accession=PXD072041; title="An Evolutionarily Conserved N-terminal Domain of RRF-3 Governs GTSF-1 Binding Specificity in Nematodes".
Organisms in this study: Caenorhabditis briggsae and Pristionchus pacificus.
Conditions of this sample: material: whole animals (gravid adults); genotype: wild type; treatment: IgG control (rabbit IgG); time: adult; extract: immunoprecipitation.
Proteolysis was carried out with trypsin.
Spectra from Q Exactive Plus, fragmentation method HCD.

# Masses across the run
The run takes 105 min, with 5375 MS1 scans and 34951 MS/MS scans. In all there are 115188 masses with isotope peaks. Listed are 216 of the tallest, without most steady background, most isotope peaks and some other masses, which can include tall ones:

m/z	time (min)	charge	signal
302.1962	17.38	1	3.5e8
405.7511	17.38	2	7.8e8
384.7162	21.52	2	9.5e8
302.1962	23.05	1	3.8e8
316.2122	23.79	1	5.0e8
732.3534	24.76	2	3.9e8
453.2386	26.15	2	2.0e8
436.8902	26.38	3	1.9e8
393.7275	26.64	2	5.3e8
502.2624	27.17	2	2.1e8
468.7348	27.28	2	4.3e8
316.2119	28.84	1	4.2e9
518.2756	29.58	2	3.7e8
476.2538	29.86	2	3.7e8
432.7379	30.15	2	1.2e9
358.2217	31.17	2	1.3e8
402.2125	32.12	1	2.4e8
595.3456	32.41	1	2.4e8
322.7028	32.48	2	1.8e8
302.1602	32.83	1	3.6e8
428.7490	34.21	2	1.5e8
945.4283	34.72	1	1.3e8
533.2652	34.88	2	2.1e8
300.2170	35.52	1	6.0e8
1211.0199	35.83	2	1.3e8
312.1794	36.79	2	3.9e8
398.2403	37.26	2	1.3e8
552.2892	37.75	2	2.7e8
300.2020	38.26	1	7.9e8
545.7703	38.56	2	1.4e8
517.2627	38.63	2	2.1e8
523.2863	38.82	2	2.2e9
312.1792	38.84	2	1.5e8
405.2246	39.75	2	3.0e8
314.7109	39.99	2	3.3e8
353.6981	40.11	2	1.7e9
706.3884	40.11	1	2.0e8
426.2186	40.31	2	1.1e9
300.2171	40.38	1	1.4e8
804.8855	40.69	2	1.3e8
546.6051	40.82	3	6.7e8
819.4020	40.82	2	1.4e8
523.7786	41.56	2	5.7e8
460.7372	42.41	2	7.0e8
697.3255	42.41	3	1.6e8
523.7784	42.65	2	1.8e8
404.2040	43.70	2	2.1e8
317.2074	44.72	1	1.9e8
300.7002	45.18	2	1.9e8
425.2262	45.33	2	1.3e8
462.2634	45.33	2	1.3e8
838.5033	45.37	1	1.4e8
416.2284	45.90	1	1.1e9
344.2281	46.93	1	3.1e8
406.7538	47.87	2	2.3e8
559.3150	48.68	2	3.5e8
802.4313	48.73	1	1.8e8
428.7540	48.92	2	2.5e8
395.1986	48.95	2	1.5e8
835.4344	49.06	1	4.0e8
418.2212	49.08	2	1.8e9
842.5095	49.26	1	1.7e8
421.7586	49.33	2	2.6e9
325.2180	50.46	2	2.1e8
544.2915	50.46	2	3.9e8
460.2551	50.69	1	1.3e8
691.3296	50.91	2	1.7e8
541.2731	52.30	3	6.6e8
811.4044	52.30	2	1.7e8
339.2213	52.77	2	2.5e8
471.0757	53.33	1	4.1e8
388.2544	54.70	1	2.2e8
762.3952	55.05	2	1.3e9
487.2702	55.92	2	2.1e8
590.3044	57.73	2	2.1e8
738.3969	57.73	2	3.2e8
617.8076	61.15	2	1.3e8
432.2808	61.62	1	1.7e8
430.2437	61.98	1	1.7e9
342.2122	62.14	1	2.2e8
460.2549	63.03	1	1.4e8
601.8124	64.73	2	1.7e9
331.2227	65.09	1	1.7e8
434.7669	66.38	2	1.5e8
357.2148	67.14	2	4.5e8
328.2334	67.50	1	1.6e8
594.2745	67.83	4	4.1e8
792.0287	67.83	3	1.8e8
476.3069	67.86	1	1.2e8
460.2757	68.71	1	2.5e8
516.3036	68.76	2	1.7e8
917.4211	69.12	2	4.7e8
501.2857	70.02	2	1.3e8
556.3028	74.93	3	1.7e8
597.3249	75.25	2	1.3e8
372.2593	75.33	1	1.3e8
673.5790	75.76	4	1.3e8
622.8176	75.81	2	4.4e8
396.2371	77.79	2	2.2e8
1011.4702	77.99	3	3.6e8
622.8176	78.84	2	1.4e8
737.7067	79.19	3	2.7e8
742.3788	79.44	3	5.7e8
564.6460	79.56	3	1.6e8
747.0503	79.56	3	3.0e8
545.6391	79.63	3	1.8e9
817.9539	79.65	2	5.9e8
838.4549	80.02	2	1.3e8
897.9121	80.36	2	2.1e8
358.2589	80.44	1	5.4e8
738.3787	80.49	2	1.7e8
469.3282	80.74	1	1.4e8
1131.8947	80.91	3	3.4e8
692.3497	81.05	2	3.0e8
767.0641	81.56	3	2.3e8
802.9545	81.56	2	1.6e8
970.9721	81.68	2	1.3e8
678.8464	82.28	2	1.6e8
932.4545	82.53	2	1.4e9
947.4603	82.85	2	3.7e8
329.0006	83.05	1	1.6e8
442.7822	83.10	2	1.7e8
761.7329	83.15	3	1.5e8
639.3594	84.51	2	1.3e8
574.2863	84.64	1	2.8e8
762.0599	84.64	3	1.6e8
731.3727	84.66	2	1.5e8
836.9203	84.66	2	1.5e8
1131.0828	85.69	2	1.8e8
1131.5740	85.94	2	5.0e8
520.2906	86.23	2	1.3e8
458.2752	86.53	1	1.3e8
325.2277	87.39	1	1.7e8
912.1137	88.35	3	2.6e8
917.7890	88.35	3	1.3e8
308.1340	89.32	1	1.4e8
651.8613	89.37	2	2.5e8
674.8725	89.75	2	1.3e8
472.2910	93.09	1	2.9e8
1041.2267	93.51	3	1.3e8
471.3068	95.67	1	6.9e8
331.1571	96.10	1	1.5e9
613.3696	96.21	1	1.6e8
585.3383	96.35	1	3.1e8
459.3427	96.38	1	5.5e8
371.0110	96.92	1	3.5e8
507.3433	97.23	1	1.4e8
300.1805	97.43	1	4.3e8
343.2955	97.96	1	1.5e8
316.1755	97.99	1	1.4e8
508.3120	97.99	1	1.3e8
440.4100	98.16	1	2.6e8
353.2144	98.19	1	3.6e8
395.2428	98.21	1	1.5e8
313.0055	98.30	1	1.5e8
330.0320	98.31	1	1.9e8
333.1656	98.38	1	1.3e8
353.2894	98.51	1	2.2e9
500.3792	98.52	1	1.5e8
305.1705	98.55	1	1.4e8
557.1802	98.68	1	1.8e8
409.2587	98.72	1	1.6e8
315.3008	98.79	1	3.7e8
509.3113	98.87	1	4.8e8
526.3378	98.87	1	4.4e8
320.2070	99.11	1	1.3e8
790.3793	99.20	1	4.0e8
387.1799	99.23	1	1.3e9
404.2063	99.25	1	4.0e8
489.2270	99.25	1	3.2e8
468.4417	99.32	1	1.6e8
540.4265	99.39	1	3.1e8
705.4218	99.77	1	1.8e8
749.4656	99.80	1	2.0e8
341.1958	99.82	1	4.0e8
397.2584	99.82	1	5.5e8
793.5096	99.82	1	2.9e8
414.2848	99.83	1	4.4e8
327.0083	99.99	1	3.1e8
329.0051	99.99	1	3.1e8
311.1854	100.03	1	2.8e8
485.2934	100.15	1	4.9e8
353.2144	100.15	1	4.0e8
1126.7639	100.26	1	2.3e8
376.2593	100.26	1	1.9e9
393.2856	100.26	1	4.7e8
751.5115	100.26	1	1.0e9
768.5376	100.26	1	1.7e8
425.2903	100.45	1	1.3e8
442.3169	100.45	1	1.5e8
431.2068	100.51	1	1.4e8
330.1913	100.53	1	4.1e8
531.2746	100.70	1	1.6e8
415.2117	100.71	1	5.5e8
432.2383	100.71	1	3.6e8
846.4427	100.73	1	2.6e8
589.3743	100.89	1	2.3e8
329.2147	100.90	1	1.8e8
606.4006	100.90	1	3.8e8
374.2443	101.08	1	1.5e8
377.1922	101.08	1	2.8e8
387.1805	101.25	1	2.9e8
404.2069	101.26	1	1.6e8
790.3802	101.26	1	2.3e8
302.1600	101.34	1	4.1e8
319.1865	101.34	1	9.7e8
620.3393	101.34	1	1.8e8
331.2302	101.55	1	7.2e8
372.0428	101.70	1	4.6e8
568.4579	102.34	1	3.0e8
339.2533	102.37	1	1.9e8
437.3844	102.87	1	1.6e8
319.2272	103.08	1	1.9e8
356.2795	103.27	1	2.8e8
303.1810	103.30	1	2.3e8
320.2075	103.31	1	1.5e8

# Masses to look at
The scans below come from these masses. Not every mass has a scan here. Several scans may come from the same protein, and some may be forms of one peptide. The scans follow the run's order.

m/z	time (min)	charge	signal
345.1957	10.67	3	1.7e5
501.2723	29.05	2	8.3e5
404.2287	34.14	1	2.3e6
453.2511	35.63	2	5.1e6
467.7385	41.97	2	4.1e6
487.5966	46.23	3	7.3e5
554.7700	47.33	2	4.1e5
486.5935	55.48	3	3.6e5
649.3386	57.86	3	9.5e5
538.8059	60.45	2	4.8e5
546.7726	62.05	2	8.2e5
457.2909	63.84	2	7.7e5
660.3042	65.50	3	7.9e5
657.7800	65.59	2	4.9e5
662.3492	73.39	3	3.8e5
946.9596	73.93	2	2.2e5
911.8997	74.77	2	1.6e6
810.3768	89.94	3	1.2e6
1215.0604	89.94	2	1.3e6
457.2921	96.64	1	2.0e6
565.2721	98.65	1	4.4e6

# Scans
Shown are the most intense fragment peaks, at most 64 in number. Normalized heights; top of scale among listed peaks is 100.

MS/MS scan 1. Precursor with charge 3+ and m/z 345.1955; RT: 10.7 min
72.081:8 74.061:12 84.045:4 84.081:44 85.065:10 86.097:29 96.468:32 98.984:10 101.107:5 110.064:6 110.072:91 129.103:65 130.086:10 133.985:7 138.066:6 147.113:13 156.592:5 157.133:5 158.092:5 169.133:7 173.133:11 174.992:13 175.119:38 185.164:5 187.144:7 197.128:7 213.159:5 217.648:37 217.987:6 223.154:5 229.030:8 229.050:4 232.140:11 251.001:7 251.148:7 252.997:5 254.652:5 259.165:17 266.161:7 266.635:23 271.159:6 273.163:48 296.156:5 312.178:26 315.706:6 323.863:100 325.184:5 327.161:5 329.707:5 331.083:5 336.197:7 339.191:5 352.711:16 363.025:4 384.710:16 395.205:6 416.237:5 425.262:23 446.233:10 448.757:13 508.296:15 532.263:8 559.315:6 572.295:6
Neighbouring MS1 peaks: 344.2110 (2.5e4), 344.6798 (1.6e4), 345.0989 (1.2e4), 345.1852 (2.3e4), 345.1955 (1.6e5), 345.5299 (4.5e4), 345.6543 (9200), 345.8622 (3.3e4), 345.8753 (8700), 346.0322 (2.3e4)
Best candidate: HKPVM[+15.9949]IHR (confident)
From: threonine--tRNA ligase (WBGene00115857, A0A8R1YHT6, Pristionchus pacificus)
Peak annotations: {"y1": 175.119, "y2": 312.178, "y2^2+": 156.592, "y3": 425.262, "y4": 572.295, "y6^2+": 384.710, "y7^2+": 448.757, "b2": 266.161, "y1-17": 158.092, "y4-64": 508.296, "y6-64^2+": 352.711, "b5-18^2+": 296.156, "precursor-64^3+": 323.863, "precursor-18^3+": 339.191, "imm. V": 72.081, "imm. K-17": 84.081, "imm. L/I": 86.097, "imm. K": 101.107, "imm. H": 110.072}

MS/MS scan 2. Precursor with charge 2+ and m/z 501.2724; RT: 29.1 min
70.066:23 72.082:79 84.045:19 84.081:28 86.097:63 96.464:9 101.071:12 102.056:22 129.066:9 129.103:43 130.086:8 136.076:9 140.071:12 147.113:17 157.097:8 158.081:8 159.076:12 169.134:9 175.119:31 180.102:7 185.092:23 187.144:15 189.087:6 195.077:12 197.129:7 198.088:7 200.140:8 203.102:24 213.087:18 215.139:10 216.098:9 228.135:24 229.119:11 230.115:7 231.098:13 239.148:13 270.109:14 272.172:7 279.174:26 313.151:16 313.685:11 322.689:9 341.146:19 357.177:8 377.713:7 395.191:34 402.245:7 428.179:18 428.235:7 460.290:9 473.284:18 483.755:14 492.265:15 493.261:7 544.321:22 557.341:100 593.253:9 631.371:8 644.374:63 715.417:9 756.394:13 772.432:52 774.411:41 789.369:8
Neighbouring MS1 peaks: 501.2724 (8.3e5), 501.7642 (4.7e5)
Best candidate: AGVETAAVQR (fairly confident)
From: Ribokinase (WBGene00110740, A0A454XXV5, Pristionchus pacificus)
Peak annotations: {"y1": 175.119, "y3": 402.245, "y4": 473.284, "y5": 544.321, "y7": 774.411, "b2": 129.066, "b3": 228.135, "b4": 357.177, "y7-18": 756.394, "y8-18^2+": 428.235, "a2": 101.071, "a3": 200.140, "precursor-18^2+": 492.265, "imm. V": 72.082, "imm. E-18": 84.045, "imm. E": 102.056}

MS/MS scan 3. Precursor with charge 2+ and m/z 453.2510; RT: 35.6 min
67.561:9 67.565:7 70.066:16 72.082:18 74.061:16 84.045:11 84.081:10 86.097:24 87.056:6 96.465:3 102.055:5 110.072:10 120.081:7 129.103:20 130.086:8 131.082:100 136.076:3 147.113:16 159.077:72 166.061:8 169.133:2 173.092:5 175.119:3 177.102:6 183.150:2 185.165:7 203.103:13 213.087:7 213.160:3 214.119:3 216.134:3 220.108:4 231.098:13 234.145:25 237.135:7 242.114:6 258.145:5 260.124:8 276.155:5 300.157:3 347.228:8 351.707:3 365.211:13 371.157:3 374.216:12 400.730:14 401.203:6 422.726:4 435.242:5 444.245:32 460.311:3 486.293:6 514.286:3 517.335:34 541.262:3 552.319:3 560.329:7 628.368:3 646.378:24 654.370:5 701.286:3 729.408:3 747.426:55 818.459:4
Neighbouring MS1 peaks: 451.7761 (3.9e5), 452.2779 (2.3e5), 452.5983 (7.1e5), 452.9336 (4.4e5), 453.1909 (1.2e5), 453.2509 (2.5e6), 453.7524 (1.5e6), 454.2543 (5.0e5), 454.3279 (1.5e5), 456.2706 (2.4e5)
Best candidate: SATEGLISK (confident)
From: Calcium-transporting ATPase (WBGene00275943, A0A2A6BBJ4, Pristionchus pacificus)
Peak annotations: {"y1": 147.113, "y2": 234.145, "y3": 347.228, "y4": 460.311, "y5": 517.335, "y6": 646.378, "y7": 747.426, "y7^2+": 374.216, "y8": 818.459, "b2": 159.077, "b3": 260.124, "y1-18": 129.103, "y1-17": 130.086, "y2-18": 216.134, "y6-18": 628.368, "y7-18": 729.408, "y7-18^2+": 365.211, "y8-18^2+": 400.730, "b3-18": 242.114, "b4-18": 371.157, "b6-18": 541.262, "a2": 131.082, "precursor-18^2+": 444.245, "internal AT": 173.092, "internal TE-28": 203.103, "internal TE-18": 213.087, "internal TE": 231.098, "internal EGL": 300.157, "internal TEGL": 401.203, "imm. T": 74.061, "imm. E-18": 84.045, "imm. K-17": 84.081, "imm. L/I": 86.097, "imm. E": 102.055}

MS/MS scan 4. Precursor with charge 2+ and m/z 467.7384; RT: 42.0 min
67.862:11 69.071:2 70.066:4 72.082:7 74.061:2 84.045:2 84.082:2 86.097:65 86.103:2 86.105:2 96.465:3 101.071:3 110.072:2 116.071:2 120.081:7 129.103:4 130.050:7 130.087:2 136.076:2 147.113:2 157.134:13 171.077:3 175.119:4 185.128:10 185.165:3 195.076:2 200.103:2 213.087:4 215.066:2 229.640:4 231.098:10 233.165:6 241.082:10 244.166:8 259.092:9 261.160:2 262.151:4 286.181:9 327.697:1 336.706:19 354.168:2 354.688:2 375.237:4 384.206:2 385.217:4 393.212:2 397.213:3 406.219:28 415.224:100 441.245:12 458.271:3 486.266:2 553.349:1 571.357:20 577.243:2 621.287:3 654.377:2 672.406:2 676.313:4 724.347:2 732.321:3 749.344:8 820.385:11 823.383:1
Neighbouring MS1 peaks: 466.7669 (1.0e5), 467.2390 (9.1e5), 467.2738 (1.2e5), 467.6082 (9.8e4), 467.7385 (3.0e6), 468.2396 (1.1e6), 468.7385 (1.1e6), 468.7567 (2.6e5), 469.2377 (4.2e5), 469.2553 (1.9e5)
Best candidate: IAQDDFPK selected as M+1 (leaning)
From: threonine--tRNA ligase (WBGene00115857, A0A8R1YHT6, Pristionchus pacificus), if the peptide is right
Peak annotations: {"y1": 147.113, "y2": 244.166, "y5": 621.287, "y6": 749.344, "y7": 820.385, "b2": 185.128, "y1-18": 129.103, "y1-17": 130.087, "y6-17": 732.321, "a2": 157.134, "imm. P": 70.066, "imm. Q-17": 84.045, "imm. K-17": 84.082, "imm. L/I": 86.097, "imm. Q": 101.071, "imm. F": 120.081}

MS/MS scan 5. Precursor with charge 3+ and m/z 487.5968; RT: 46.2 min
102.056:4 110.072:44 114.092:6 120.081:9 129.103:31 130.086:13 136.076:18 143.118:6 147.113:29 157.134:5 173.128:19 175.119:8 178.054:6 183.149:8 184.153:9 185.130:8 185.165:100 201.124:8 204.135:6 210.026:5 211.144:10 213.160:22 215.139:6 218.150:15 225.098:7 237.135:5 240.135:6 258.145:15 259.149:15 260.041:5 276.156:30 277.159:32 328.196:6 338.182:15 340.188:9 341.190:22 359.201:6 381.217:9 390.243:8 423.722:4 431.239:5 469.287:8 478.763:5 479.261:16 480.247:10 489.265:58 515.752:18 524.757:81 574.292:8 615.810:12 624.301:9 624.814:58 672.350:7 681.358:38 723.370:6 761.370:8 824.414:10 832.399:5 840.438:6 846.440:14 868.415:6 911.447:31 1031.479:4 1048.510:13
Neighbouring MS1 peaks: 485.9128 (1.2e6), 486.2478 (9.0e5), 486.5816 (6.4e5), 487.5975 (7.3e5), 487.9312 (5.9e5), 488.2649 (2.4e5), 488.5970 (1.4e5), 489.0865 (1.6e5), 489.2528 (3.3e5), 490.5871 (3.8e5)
Best candidate: VITVHSTVNEYAK (confident)
From: threonine--tRNA ligase (WBGene00115857, A0A8R1YHT6, Pristionchus pacificus)
Peak annotations: {"y1": 147.113, "y2": 218.150, "y3": 381.217, "y5": 624.301, "y6": 723.370, "y7": 824.414, "y8": 911.447, "y9": 1048.510, "y9^2+": 524.757, "y10^2+": 574.292, "y11^2+": 624.814, "y12^2+": 681.358, "b2": 213.160, "y1-18": 129.103, "y1-17": 130.086, "y2-17": 201.124, "y9-17": 1031.479, "y9-18^2+": 515.752, "y11-18^2+": 615.810, "y12-18^2+": 672.350, "a2": 185.165, "internal IT": 215.139, "internal HS": 225.098, "internal VH": 237.135, "internal TVH": 338.182, "imm. E": 102.056, "imm. H": 110.072, "imm. Y": 136.076}

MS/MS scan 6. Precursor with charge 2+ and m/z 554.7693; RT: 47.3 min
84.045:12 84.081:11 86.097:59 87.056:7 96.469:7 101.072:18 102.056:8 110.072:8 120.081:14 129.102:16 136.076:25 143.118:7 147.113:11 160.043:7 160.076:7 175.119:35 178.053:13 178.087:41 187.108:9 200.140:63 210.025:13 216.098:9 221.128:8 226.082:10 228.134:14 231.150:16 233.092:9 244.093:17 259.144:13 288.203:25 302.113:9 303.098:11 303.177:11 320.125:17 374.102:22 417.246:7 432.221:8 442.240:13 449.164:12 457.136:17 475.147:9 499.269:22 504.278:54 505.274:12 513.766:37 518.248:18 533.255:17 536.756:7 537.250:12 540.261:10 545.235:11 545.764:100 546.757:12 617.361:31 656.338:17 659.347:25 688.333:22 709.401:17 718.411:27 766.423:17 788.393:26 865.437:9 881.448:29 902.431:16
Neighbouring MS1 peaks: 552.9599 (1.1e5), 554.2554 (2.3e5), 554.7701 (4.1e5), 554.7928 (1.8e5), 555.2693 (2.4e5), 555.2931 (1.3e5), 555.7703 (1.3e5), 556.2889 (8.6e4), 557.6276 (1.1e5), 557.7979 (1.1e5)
Best candidate: QDM[+15.9949]TLSELR (confident)
From: Vem-1 (WBGene00104067, A0A2A6CI74, Pristionchus pacificus)
Peak annotations: {"y1": 175.119, "y2": 288.203, "y3": 417.246, "y4": 504.278, "y5": 617.361, "y6": 718.411, "y7": 865.437, "b2": 244.093, "b2-18": 226.082, "b3-17": 374.102, "b4-17": 475.147, "a1": 101.072, "a2": 216.098, "precursor-18^2+": 545.764, "imm. E-18": 84.045, "imm. L/I": 86.097, "imm. E": 102.056}

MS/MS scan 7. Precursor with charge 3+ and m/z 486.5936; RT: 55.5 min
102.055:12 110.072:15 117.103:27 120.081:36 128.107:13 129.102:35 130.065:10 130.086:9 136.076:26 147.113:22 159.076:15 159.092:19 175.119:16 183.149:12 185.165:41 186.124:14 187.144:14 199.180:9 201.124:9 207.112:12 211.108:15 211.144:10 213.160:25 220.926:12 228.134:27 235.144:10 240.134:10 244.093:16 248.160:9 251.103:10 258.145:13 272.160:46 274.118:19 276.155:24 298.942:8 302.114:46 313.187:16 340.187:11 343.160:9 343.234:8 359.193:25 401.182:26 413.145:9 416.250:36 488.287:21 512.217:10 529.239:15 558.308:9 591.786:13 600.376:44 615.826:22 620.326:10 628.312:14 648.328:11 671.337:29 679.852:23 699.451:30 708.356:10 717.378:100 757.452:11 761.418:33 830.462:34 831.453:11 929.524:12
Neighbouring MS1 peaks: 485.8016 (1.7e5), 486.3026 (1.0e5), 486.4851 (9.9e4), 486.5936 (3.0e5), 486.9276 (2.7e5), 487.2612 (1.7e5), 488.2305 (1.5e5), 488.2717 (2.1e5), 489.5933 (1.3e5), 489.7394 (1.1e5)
Best candidate: VQDWVLPSKEEK (confident)
From: Vem-1 (WBGene00104067, A0A2A6CI74, Pristionchus pacificus)
Peak annotations: {"y1": 147.113, "y2": 276.155, "y5": 620.326, "y6": 717.378, "y6^2+": 359.193, "y7": 830.462, "y8": 929.524, "y9^2+": 558.308, "y10^2+": 615.826, "y11^2+": 679.852, "b2": 228.134, "b3": 343.160, "b4": 529.239, "b5": 628.312, "y1-18": 129.102, "y1-17": 130.086, "y2-18": 258.145, "y11-17^2+": 671.337, "b2-17": 211.108, "b4-17": 512.217, "internal PSK": 313.187, "internal DWV": 401.182, "imm. E": 102.055, "imm. W": 159.092}

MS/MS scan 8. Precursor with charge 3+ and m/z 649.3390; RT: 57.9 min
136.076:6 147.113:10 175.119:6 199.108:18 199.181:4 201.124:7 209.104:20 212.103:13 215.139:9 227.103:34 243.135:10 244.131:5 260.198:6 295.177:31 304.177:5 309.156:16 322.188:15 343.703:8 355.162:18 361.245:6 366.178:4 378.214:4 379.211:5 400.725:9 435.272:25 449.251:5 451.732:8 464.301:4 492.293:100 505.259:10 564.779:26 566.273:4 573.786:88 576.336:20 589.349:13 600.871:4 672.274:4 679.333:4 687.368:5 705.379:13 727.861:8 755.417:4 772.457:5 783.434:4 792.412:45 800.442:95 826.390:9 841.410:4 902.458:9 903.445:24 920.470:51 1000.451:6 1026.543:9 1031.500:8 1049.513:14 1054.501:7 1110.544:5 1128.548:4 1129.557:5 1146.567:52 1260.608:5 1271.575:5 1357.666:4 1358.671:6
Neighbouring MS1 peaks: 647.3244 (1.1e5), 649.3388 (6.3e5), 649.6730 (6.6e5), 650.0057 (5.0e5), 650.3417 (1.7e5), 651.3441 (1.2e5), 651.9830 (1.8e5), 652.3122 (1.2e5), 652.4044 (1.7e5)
Best candidate: HALLGPPNPEQSEGGTTLK (confident)
From: Calcium-transporting ATPase (WBGene00275943, A0A2A6BBJ4, Pristionchus pacificus)
Peak annotations: {"y1": 147.113, "y2": 260.198, "y3": 361.245, "y6": 576.336, "y7": 705.379, "y8": 792.412, "y9": 920.470, "y10": 1049.513, "y11": 1146.567, "y11^2+": 573.786, "y12": 1260.608, "y13": 1357.666, "y13^2+": 679.333, "y14^2+": 727.861, "b2": 209.104, "b3": 322.188, "b4": 435.272, "b5": 492.293, "b6": 589.349, "b6^2+": 295.177, "b7^2+": 343.703, "b8": 800.442, "b8^2+": 400.725, "b9^2+": 449.251, "b10": 1026.543, "y7-18": 687.368, "y9-18": 902.458, "y9-17": 903.445, "y9-18^2+": 451.732, "y10-18": 1031.500, "y11-18": 1128.548, "y11-18^2+": 564.779, "b3-18": 304.177, "b10-17^2+": 505.259, "a5": 464.301, "internal PE-28": 199.108, "internal PN": 212.103, "internal TL": 215.139, "internal PE": 227.103, "internal PPN": 309.156, "internal PEQ": 355.162, "internal GPPN": 366.178, "y11-18 13C": 1129.557, "y13 13C": 1358.671}

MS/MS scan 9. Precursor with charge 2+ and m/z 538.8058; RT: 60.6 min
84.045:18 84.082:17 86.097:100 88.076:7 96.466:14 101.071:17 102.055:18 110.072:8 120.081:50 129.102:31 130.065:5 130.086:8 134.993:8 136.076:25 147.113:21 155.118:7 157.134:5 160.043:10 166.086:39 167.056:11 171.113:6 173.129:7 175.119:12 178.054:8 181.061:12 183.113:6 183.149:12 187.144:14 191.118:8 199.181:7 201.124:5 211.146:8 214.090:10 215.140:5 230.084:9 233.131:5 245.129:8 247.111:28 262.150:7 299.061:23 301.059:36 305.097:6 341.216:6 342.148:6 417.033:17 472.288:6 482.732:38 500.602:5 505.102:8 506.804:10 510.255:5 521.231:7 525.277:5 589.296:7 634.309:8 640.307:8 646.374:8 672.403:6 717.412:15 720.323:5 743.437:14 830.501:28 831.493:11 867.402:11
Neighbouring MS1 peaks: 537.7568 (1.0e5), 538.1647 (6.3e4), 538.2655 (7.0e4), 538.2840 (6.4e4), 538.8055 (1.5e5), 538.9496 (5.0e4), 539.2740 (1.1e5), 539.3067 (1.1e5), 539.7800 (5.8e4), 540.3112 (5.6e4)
Best candidate: VM[+15.9949]IAEGVTIK (leaning)
From: Succinate--CoA ligase [ADP-forming] subunit beta, mitochondrial (WBGene00278998, A0A2A6C3V7, Pristionchus pacificus), if the peptide is right
Peak annotations: {"y1": 147.113, "y6": 646.374, "y7": 717.412, "y8": 830.501, "b2": 247.111, "y1-18": 129.102, "y1-17": 130.086, "b2-64": 183.113, "precursor-64^2+": 506.804, "imm. E-18": 84.045, "imm. K-17": 84.082, "imm. L/I": 86.097, "imm. E": 102.055}

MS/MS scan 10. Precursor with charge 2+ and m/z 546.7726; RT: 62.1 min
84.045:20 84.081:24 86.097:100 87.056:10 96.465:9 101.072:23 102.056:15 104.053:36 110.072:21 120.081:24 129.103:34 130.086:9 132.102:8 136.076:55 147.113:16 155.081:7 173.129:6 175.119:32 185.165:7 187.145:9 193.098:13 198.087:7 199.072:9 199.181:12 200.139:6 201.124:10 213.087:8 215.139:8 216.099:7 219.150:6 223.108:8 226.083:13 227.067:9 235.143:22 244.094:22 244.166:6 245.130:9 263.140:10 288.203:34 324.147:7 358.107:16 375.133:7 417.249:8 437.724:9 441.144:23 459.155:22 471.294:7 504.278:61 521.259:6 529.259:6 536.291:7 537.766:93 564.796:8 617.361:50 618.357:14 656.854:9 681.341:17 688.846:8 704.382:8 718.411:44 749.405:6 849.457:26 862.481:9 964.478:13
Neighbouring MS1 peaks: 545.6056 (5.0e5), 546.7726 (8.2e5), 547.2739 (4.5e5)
Against scan 6, this peptide measures about 15.99 Da lighter. Shared peaks include that scan's b2, y1, y2, y3, y4, y5 and y6. Shifted by that mass: that scan's y7 to 849.457.
Best candidate: QDMTLSELR (confident)
From: Vem-1 (WBGene00104067, A0A2A6CI74, Pristionchus pacificus)
Peak annotations: {"y1": 175.119, "y2": 288.203, "y3": 417.249, "y4": 504.278, "y5": 617.361, "y6": 718.411, "y7": 849.457, "y8": 964.478, "b2": 244.094, "b3": 375.133, "b2-18": 226.083, "b2-17": 227.067, "b3-17": 358.107, "b4-17": 459.155, "a1": 101.072, "a2": 216.099, "precursor-18^2+": 537.766, "internal LS-28": 173.129, "internal TL-28": 187.145, "internal LS": 201.124, "internal TL": 215.139, "imm. E-18": 84.045, "imm. L/I": 86.097, "imm. E": 102.056, "imm. M": 104.053}

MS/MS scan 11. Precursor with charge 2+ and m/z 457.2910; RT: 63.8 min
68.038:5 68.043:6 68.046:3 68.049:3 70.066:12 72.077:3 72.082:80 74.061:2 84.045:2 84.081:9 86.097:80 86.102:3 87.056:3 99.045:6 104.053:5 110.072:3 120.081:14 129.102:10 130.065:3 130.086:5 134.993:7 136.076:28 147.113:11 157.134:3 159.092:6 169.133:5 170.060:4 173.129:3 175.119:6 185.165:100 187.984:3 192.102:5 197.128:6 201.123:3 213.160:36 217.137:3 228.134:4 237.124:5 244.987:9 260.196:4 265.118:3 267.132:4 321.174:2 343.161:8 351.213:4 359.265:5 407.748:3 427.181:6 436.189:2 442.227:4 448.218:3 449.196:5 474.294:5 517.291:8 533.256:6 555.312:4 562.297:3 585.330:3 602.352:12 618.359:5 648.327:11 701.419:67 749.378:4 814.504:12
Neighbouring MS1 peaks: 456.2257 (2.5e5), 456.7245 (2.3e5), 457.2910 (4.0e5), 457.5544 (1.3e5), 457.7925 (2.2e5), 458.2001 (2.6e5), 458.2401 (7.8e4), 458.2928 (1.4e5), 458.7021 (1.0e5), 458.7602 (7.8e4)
Best candidate: VIVQDVLK (confident)
From: Rfc-3 (WBGene00092835, A0A2A6BEF8, Pristionchus pacificus)
Peak annotations: {"y1": 147.113, "y2": 260.196, "y3": 359.265, "y4": 474.294, "y5": 602.352, "y6": 701.419, "y6^2+": 351.213, "y7": 814.504, "b2": 213.160, "b5": 555.312, "y1-18": 129.102, "y1-17": 130.086, "y5-17": 585.330, "a2": 185.165, "internal VQ": 228.134, "internal VQD": 343.161, "internal VQDV": 442.227, "imm. V": 72.082, "imm. Q-17": 84.045, "imm. K-17": 84.081, "imm. L/I": 86.097}

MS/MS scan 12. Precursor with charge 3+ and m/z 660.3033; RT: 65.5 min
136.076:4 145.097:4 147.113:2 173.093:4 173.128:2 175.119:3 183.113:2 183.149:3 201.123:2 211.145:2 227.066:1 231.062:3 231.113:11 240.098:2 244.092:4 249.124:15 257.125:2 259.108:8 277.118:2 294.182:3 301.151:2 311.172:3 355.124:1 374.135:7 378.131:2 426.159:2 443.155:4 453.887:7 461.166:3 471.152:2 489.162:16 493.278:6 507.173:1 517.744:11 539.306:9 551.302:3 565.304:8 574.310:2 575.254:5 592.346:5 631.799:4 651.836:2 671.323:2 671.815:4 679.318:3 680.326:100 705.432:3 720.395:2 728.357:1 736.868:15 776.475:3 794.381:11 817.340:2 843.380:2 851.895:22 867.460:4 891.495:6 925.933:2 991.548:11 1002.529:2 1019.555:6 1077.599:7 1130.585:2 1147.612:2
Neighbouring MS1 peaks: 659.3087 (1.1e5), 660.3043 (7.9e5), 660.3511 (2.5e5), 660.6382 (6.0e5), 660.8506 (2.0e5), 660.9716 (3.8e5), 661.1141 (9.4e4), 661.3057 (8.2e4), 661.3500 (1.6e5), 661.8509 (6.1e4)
Best candidate: EFDDLPLDQQSEAC[+57.0215]RR (confident)
From: Calcium-transporting ATPase (WBGene00275943, A0A2A6BBJ4, Pristionchus pacificus)
Peak annotations: {"y1": 175.119, "y8^2+": 517.744, "y9^2+": 575.254, "y10^2+": 631.799, "y11^2+": 680.326, "y12^2+": 736.868, "y13^2+": 794.381, "y14^2+": 851.895, "b2": 277.118, "b4": 507.173, "y11-18^2+": 671.323, "y11-17^2+": 671.815, "y12-17^2+": 728.357, "y14-17^2+": 843.380, "b2-18": 259.108, "b3-18": 374.135, "b4-18": 489.162, "a2": 249.124, "internal LP-28": 183.149, "internal LP": 211.145, "internal DD": 231.062, "internal DQ": 244.092, "internal QQ": 257.125, "internal FDD": 378.131}

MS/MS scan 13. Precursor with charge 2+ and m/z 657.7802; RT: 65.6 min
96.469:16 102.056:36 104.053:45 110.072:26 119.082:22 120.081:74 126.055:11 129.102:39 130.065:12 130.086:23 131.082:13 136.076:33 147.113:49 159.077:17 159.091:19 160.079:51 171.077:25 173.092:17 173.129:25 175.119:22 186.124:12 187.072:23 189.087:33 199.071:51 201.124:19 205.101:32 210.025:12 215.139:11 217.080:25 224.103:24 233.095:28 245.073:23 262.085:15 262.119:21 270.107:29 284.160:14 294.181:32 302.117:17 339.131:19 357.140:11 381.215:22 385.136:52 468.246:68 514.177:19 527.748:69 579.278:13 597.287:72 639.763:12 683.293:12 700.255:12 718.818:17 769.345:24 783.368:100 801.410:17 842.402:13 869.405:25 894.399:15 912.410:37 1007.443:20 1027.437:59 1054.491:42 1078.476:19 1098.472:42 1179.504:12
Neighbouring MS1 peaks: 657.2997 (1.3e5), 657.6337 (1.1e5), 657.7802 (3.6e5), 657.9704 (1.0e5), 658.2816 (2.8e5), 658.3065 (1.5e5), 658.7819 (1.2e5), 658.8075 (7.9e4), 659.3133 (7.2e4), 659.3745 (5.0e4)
Best candidate: ESADEWESSFK (confident)
From: Vem-1 (WBGene00104067, A0A2A6CI74, Pristionchus pacificus)
Peak annotations: {"y1": 147.113, "y2": 294.181, "y3": 381.215, "y4": 468.246, "y5": 597.287, "y6": 783.368, "y7": 912.410, "y8": 1027.437, "y9": 1098.472, "b2": 217.080, "y1-18": 129.102, "y1-17": 130.086, "y5-18": 579.278, "y7-18": 894.399, "b2-18": 199.071, "b3-18": 270.107, "b4-18": 385.136, "b5-18": 514.177, "b6-18": 700.255, "a1": 102.056, "a2": 189.087, "internal SA-28": 131.082, "internal SA": 159.077, "internal AD": 187.072, "imm. F": 120.081, "imm. W": 159.091}

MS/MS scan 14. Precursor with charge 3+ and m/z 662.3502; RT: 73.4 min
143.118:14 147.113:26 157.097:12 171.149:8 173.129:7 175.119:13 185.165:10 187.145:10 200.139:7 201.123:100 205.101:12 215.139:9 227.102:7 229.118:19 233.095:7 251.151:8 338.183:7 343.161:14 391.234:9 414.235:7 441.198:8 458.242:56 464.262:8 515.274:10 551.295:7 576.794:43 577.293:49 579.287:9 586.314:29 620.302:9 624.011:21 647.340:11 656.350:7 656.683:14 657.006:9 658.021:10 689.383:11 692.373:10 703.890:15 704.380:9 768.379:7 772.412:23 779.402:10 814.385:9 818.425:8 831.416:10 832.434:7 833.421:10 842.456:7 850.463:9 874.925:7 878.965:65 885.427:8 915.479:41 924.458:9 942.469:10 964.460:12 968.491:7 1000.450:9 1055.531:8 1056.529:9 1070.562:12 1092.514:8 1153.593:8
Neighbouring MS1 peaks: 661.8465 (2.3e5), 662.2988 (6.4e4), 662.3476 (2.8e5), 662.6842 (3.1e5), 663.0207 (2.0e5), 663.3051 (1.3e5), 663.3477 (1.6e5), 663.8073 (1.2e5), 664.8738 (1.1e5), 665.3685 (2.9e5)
Best candidate: DLGGVHISYKPEEALSAAK (confident)
From: Succinate--CoA ligase [ADP-forming] subunit beta, mitochondrial (WBGene00278998, A0A2A6C3V7, Pristionchus pacificus)
Peak annotations: {"y1": 147.113, "y7": 689.383, "y8": 818.425, "y9": 915.479, "y9^2+": 458.242, "y12^2+": 647.340, "y14^2+": 772.412, "y16^2+": 850.463, "y17^2+": 878.965, "y17^3+": 586.314, "y18^3+": 624.011, "b2": 229.118, "b4": 343.161, "b6": 579.287, "b7": 692.373, "b8": 779.402, "b9": 942.469, "b10": 1070.562, "y2-18": 200.139, "b9-18": 924.458, "a2": 201.123, "a6": 551.295, "precursor-18^3+": 656.350, "internal GV": 157.097, "internal PE": 227.102, "internal HI": 251.151, "internal HIS": 338.183, "precursor-18^3+ 13C": 656.683}

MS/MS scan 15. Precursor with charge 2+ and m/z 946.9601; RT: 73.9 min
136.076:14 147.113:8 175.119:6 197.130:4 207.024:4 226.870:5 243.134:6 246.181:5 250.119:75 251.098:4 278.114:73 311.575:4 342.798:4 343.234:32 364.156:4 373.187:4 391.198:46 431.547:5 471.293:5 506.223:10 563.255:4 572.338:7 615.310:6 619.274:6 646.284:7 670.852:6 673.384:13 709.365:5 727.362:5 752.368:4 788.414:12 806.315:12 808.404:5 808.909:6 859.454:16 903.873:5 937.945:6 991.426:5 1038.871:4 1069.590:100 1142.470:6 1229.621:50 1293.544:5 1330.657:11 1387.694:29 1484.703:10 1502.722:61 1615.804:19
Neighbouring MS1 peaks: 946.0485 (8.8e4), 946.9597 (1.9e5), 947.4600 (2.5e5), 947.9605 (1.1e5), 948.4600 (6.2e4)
Best candidate: NYIDGTC[+57.0215]PLADTTGAPVK (confident)
From: Calcium-transporting ATPase (WBGene00275943, A0A2A6BBJ4, Pristionchus pacificus)
Peak annotations: {"y1": 147.113, "y2": 246.181, "y3": 343.234, "y5": 471.293, "y6": 572.338, "y7": 673.384, "y8": 788.414, "y9": 859.454, "y11": 1069.590, "y12": 1229.621, "y12^2+": 615.310, "y13": 1330.657, "y14": 1387.694, "y15": 1502.722, "y16": 1615.804, "y16^2+": 808.404, "b2": 278.114, "b3": 391.198, "b4": 506.223, "b5": 563.255, "y15-18": 1484.703, "b3-18": 373.187, "b6-18": 646.284, "b7-18": 806.315, "a2": 250.119, "precursor-18^2+": 937.945, "internal PV": 197.130, "imm. Y": 136.076, "y16^2+ 13C": 808.909}

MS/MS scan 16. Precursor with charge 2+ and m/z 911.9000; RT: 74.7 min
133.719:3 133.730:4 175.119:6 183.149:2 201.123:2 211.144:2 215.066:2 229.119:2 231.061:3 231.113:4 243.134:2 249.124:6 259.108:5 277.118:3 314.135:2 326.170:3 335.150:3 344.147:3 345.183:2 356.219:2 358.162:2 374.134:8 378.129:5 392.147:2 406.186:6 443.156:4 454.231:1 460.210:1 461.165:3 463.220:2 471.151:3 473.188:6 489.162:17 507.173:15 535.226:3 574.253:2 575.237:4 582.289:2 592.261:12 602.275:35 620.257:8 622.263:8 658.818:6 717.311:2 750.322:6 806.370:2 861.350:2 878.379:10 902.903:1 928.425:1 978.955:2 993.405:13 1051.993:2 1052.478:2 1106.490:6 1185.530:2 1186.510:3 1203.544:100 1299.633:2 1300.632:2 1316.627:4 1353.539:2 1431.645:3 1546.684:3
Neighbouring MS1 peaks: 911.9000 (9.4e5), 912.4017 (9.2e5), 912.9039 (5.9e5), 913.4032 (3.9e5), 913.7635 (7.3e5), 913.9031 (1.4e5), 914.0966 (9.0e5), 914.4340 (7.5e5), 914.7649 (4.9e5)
Relative to scan 12, this peptide measures about 156.10 Da lighter. Recurring here: scan 12's b2, b4 and y1. Shifted by that mass, divided by the ion's charge: that scan's y11^2+ to 602.275 (y10^2+ here), y12^2+ to 658.818 (y11^2+ here).
Best candidate: EFDDLPLDQQSEAC[+57.0215]R (confident)
From: Calcium-transporting ATPase (WBGene00275943, A0A2A6BBJ4, Pristionchus pacificus)
Peak annotations: {"y1": 175.119, "y2": 335.150, "y3": 406.186, "y4": 535.226, "y5": 622.263, "y6": 750.322, "y7": 878.379, "y8": 993.405, "y9": 1106.490, "y10": 1203.544, "y10^2+": 602.275, "y11": 1316.627, "y11^2+": 658.818, "y12": 1431.645, "y13": 1546.684, "b2": 277.118, "b3": 392.147, "b4": 507.173, "b5": 620.257, "b6": 717.311, "y7-17": 861.350, "y10-18": 1185.530, "y10-17": 1186.510, "b2-18": 259.108, "b3-18": 374.134, "b4-18": 489.162, "a2": 249.124, "a5": 592.261, "precursor-18^2+": 902.903, "internal LP-28": 183.149, "internal DL-28": 201.123, "internal LP": 211.144, "internal DL": 229.119, "internal DD": 231.061, "internal DLP": 326.170, "internal DDL": 344.147, "internal FDD": 378.129, "internal PLDQ": 454.231, "internal PLDQQ": 582.289}

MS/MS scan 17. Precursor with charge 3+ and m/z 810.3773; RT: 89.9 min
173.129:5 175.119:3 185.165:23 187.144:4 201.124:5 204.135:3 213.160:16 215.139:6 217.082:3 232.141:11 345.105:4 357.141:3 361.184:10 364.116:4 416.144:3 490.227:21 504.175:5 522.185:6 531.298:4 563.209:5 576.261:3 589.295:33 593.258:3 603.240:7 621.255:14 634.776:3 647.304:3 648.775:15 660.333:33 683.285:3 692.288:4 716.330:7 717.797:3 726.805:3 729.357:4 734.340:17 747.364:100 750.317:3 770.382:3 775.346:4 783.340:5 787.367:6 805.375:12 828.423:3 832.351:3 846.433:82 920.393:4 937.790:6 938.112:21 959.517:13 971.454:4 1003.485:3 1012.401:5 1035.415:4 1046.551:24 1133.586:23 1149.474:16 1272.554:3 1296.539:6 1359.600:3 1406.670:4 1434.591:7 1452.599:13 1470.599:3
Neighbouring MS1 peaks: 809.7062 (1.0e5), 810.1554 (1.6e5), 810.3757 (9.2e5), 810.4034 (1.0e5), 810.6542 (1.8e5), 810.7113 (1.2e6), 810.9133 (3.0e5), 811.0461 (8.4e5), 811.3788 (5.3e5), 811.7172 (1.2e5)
Best candidate: SASEM[+15.9949]VLADDNFSSIVSAVEEGR (confident)
From: Calcium-transporting ATPase (WBGene00275943, A0A2A6BBJ4, Pristionchus pacificus)
Peak annotations: {"y1": 175.119, "y2": 232.141, "y3": 361.184, "y4": 490.227, "y5": 589.295, "y6": 660.333, "y7": 747.364, "y8": 846.433, "y9": 959.517, "y10": 1046.551, "y11": 1133.586, "b5": 522.185, "b6": 621.255, "b7": 734.340, "b8": 805.375, "b11": 1149.474, "b12": 1296.539, "b14": 1470.599, "y7-18": 729.357, "y8-18": 828.423, "b4-18": 357.141, "b5-18": 504.175, "b6-18": 603.240, "b7-18": 716.330, "b8-18": 787.367, "b14-18": 1452.599, "a6": 593.258, "internal SI-28": 173.129, "internal VL-28": 185.165, "internal SI": 201.124, "internal VL": 213.160, "internal SE": 217.082, "internal DDN": 345.105, "internal SEM[+15.9949]": 364.116, "internal ADDN": 416.144}

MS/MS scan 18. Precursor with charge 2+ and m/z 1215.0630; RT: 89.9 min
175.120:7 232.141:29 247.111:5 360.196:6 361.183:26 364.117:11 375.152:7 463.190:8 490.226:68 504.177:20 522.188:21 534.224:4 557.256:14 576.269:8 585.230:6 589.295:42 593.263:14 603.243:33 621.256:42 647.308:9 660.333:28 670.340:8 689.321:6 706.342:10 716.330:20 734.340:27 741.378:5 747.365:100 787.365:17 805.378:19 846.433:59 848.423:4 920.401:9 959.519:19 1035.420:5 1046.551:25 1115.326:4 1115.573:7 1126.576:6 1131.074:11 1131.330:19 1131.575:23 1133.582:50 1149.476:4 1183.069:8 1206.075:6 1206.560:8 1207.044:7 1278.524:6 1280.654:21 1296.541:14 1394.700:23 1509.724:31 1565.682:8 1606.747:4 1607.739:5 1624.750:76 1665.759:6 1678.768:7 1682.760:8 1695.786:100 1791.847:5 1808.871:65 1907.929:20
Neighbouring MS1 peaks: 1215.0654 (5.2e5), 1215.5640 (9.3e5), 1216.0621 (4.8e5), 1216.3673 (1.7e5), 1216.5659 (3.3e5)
Same neutral mass as scan 17, at another charge and at about the same time. Recurring here: that scan's y4, y5, y6, y7, y8, y9, y10 and y11.
Best candidate: SASEM[+15.9949]VLADDNFSSIVSAVEEGR (confident)
From: Calcium-transporting ATPase (WBGene00275943, A0A2A6BBJ4, Pristionchus pacificus)
Peak annotations: {"y1": 175.120, "y2": 232.141, "y3": 361.183, "y4": 490.226, "y5": 589.295, "y6": 660.333, "y7": 747.365, "y8": 846.433, "y9": 959.519, "y10": 1046.551, "y11": 1133.582, "y12": 1280.654, "y13": 1394.700, "y14": 1509.724, "y15": 1624.750, "y16": 1695.786, "y17": 1808.871, "y18": 1907.929, "b4": 375.152, "b5": 522.188, "b6": 621.256, "b7": 734.340, "b8": 805.378, "b9": 920.401, "b11": 1149.476, "b12": 1296.541, "b16": 1682.760, "y11-18": 1115.573, "y15-18": 1606.747, "y16-17": 1678.768, "y17-17": 1791.847, "b5-18": 504.177, "b6-64": 557.256, "b6-18": 603.243, "b7-64": 670.340, "b7-18": 716.330, "b8-64": 741.378, "b8-18": 787.365, "b12-18": 1278.524, "b15-18": 1565.682, "a6": 593.263, "a7": 706.342, "precursor-64^2+": 1183.069, "precursor-17^2+": 1206.560, "internal M[+15.9949]V": 247.111, "internal M[+15.9949]VL": 360.196, "internal SEM[+15.9949]": 364.117, "internal SEM[+15.9949]V": 463.190, "y15-18 13C": 1607.739}

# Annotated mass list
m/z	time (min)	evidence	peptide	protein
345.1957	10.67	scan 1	HKPVM[+15.9949]IHR	threonine--tRNA ligase (A0A8R1YHT6)
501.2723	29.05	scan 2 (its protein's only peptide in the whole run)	AGVETAAVQR	Ribokinase (A0A454XXV5) (rests on one peptide)
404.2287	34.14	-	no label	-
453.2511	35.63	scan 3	SATEGLISK	Calcium-transporting ATPase (A0A2A6BBJ4)
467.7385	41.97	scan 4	IAQDDFPK selected as M+1 (uncertain)	threonine--tRNA ligase (A0A8R1YHT6), if the peptide is right
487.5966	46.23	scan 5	VITVHSTVNEYAK	threonine--tRNA ligase (A0A8R1YHT6)
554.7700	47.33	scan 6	QDM[+15.9949]TLSELR	Vem-1 (A0A2A6CI74)
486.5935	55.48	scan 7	VQDWVLPSKEEK	Vem-1 (A0A2A6CI74)
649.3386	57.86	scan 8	HALLGPPNPEQSEGGTTLK	Calcium-transporting ATPase (A0A2A6BBJ4)
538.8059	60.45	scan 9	VM[+15.9949]IAEGVTIK (uncertain)	Succinate--CoA ligase [ADP-forming] subunit beta, mitochondrial (A0A2A6C3V7), if the peptide is right
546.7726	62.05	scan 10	QDMTLSELR	Vem-1 (A0A2A6CI74)
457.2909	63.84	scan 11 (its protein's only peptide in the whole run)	VIVQDVLK	Rfc-3 (A0A2A6BEF8) (rests on one peptide)
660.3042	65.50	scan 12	EFDDLPLDQQSEAC[+57.0215]RR	Calcium-transporting ATPase (A0A2A6BBJ4)
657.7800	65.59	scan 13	ESADEWESSFK	Vem-1 (A0A2A6CI74)
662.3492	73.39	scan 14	DLGGVHISYKPEEALSAAK	Succinate--CoA ligase [ADP-forming] subunit beta, mitochondrial (A0A2A6C3V7)
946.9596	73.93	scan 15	NYIDGTC[+57.0215]PLADTTGAPVK	Calcium-transporting ATPase (A0A2A6BBJ4)
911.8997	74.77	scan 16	EFDDLPLDQQSEAC[+57.0215]R	Calcium-transporting ATPase (A0A2A6BBJ4)
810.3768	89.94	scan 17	SASEM[+15.9949]VLADDNFSSIVSAVEEGR	Calcium-transporting ATPase (A0A2A6BBJ4)
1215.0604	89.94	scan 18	SASEM[+15.9949]VLADDNFSSIVSAVEEGR	Calcium-transporting ATPase (A0A2A6BBJ4)
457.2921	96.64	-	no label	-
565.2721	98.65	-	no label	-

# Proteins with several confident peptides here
- Scans 1 and 5: 2 peptides of threonine--tRNA ligase (WBGene00115857, A0A8R1YHT6, Pristionchus pacificus). These scans cover residues 600-607 and 639-651 of its 749 residues. Scan 4 may belong here too.
- Scans 3, 8, 12, 15, 16, 17 and 18: 6 peptides of Calcium-transporting ATPase (WBGene00275943, A0A2A6BBJ4, Pristionchus pacificus). These scans cover residues 657-672, 729-751, 823-831, 990-1007 and 1043-1061 of its 1064 residues.
- Scans 6, 7, 10 and 13: 3 peptides of Vem-1 (WBGene00104067, A0A2A6CI74, Pristionchus pacificus). These scans cover residues 50-58, 136-146 and 173-184 of its 187 residues.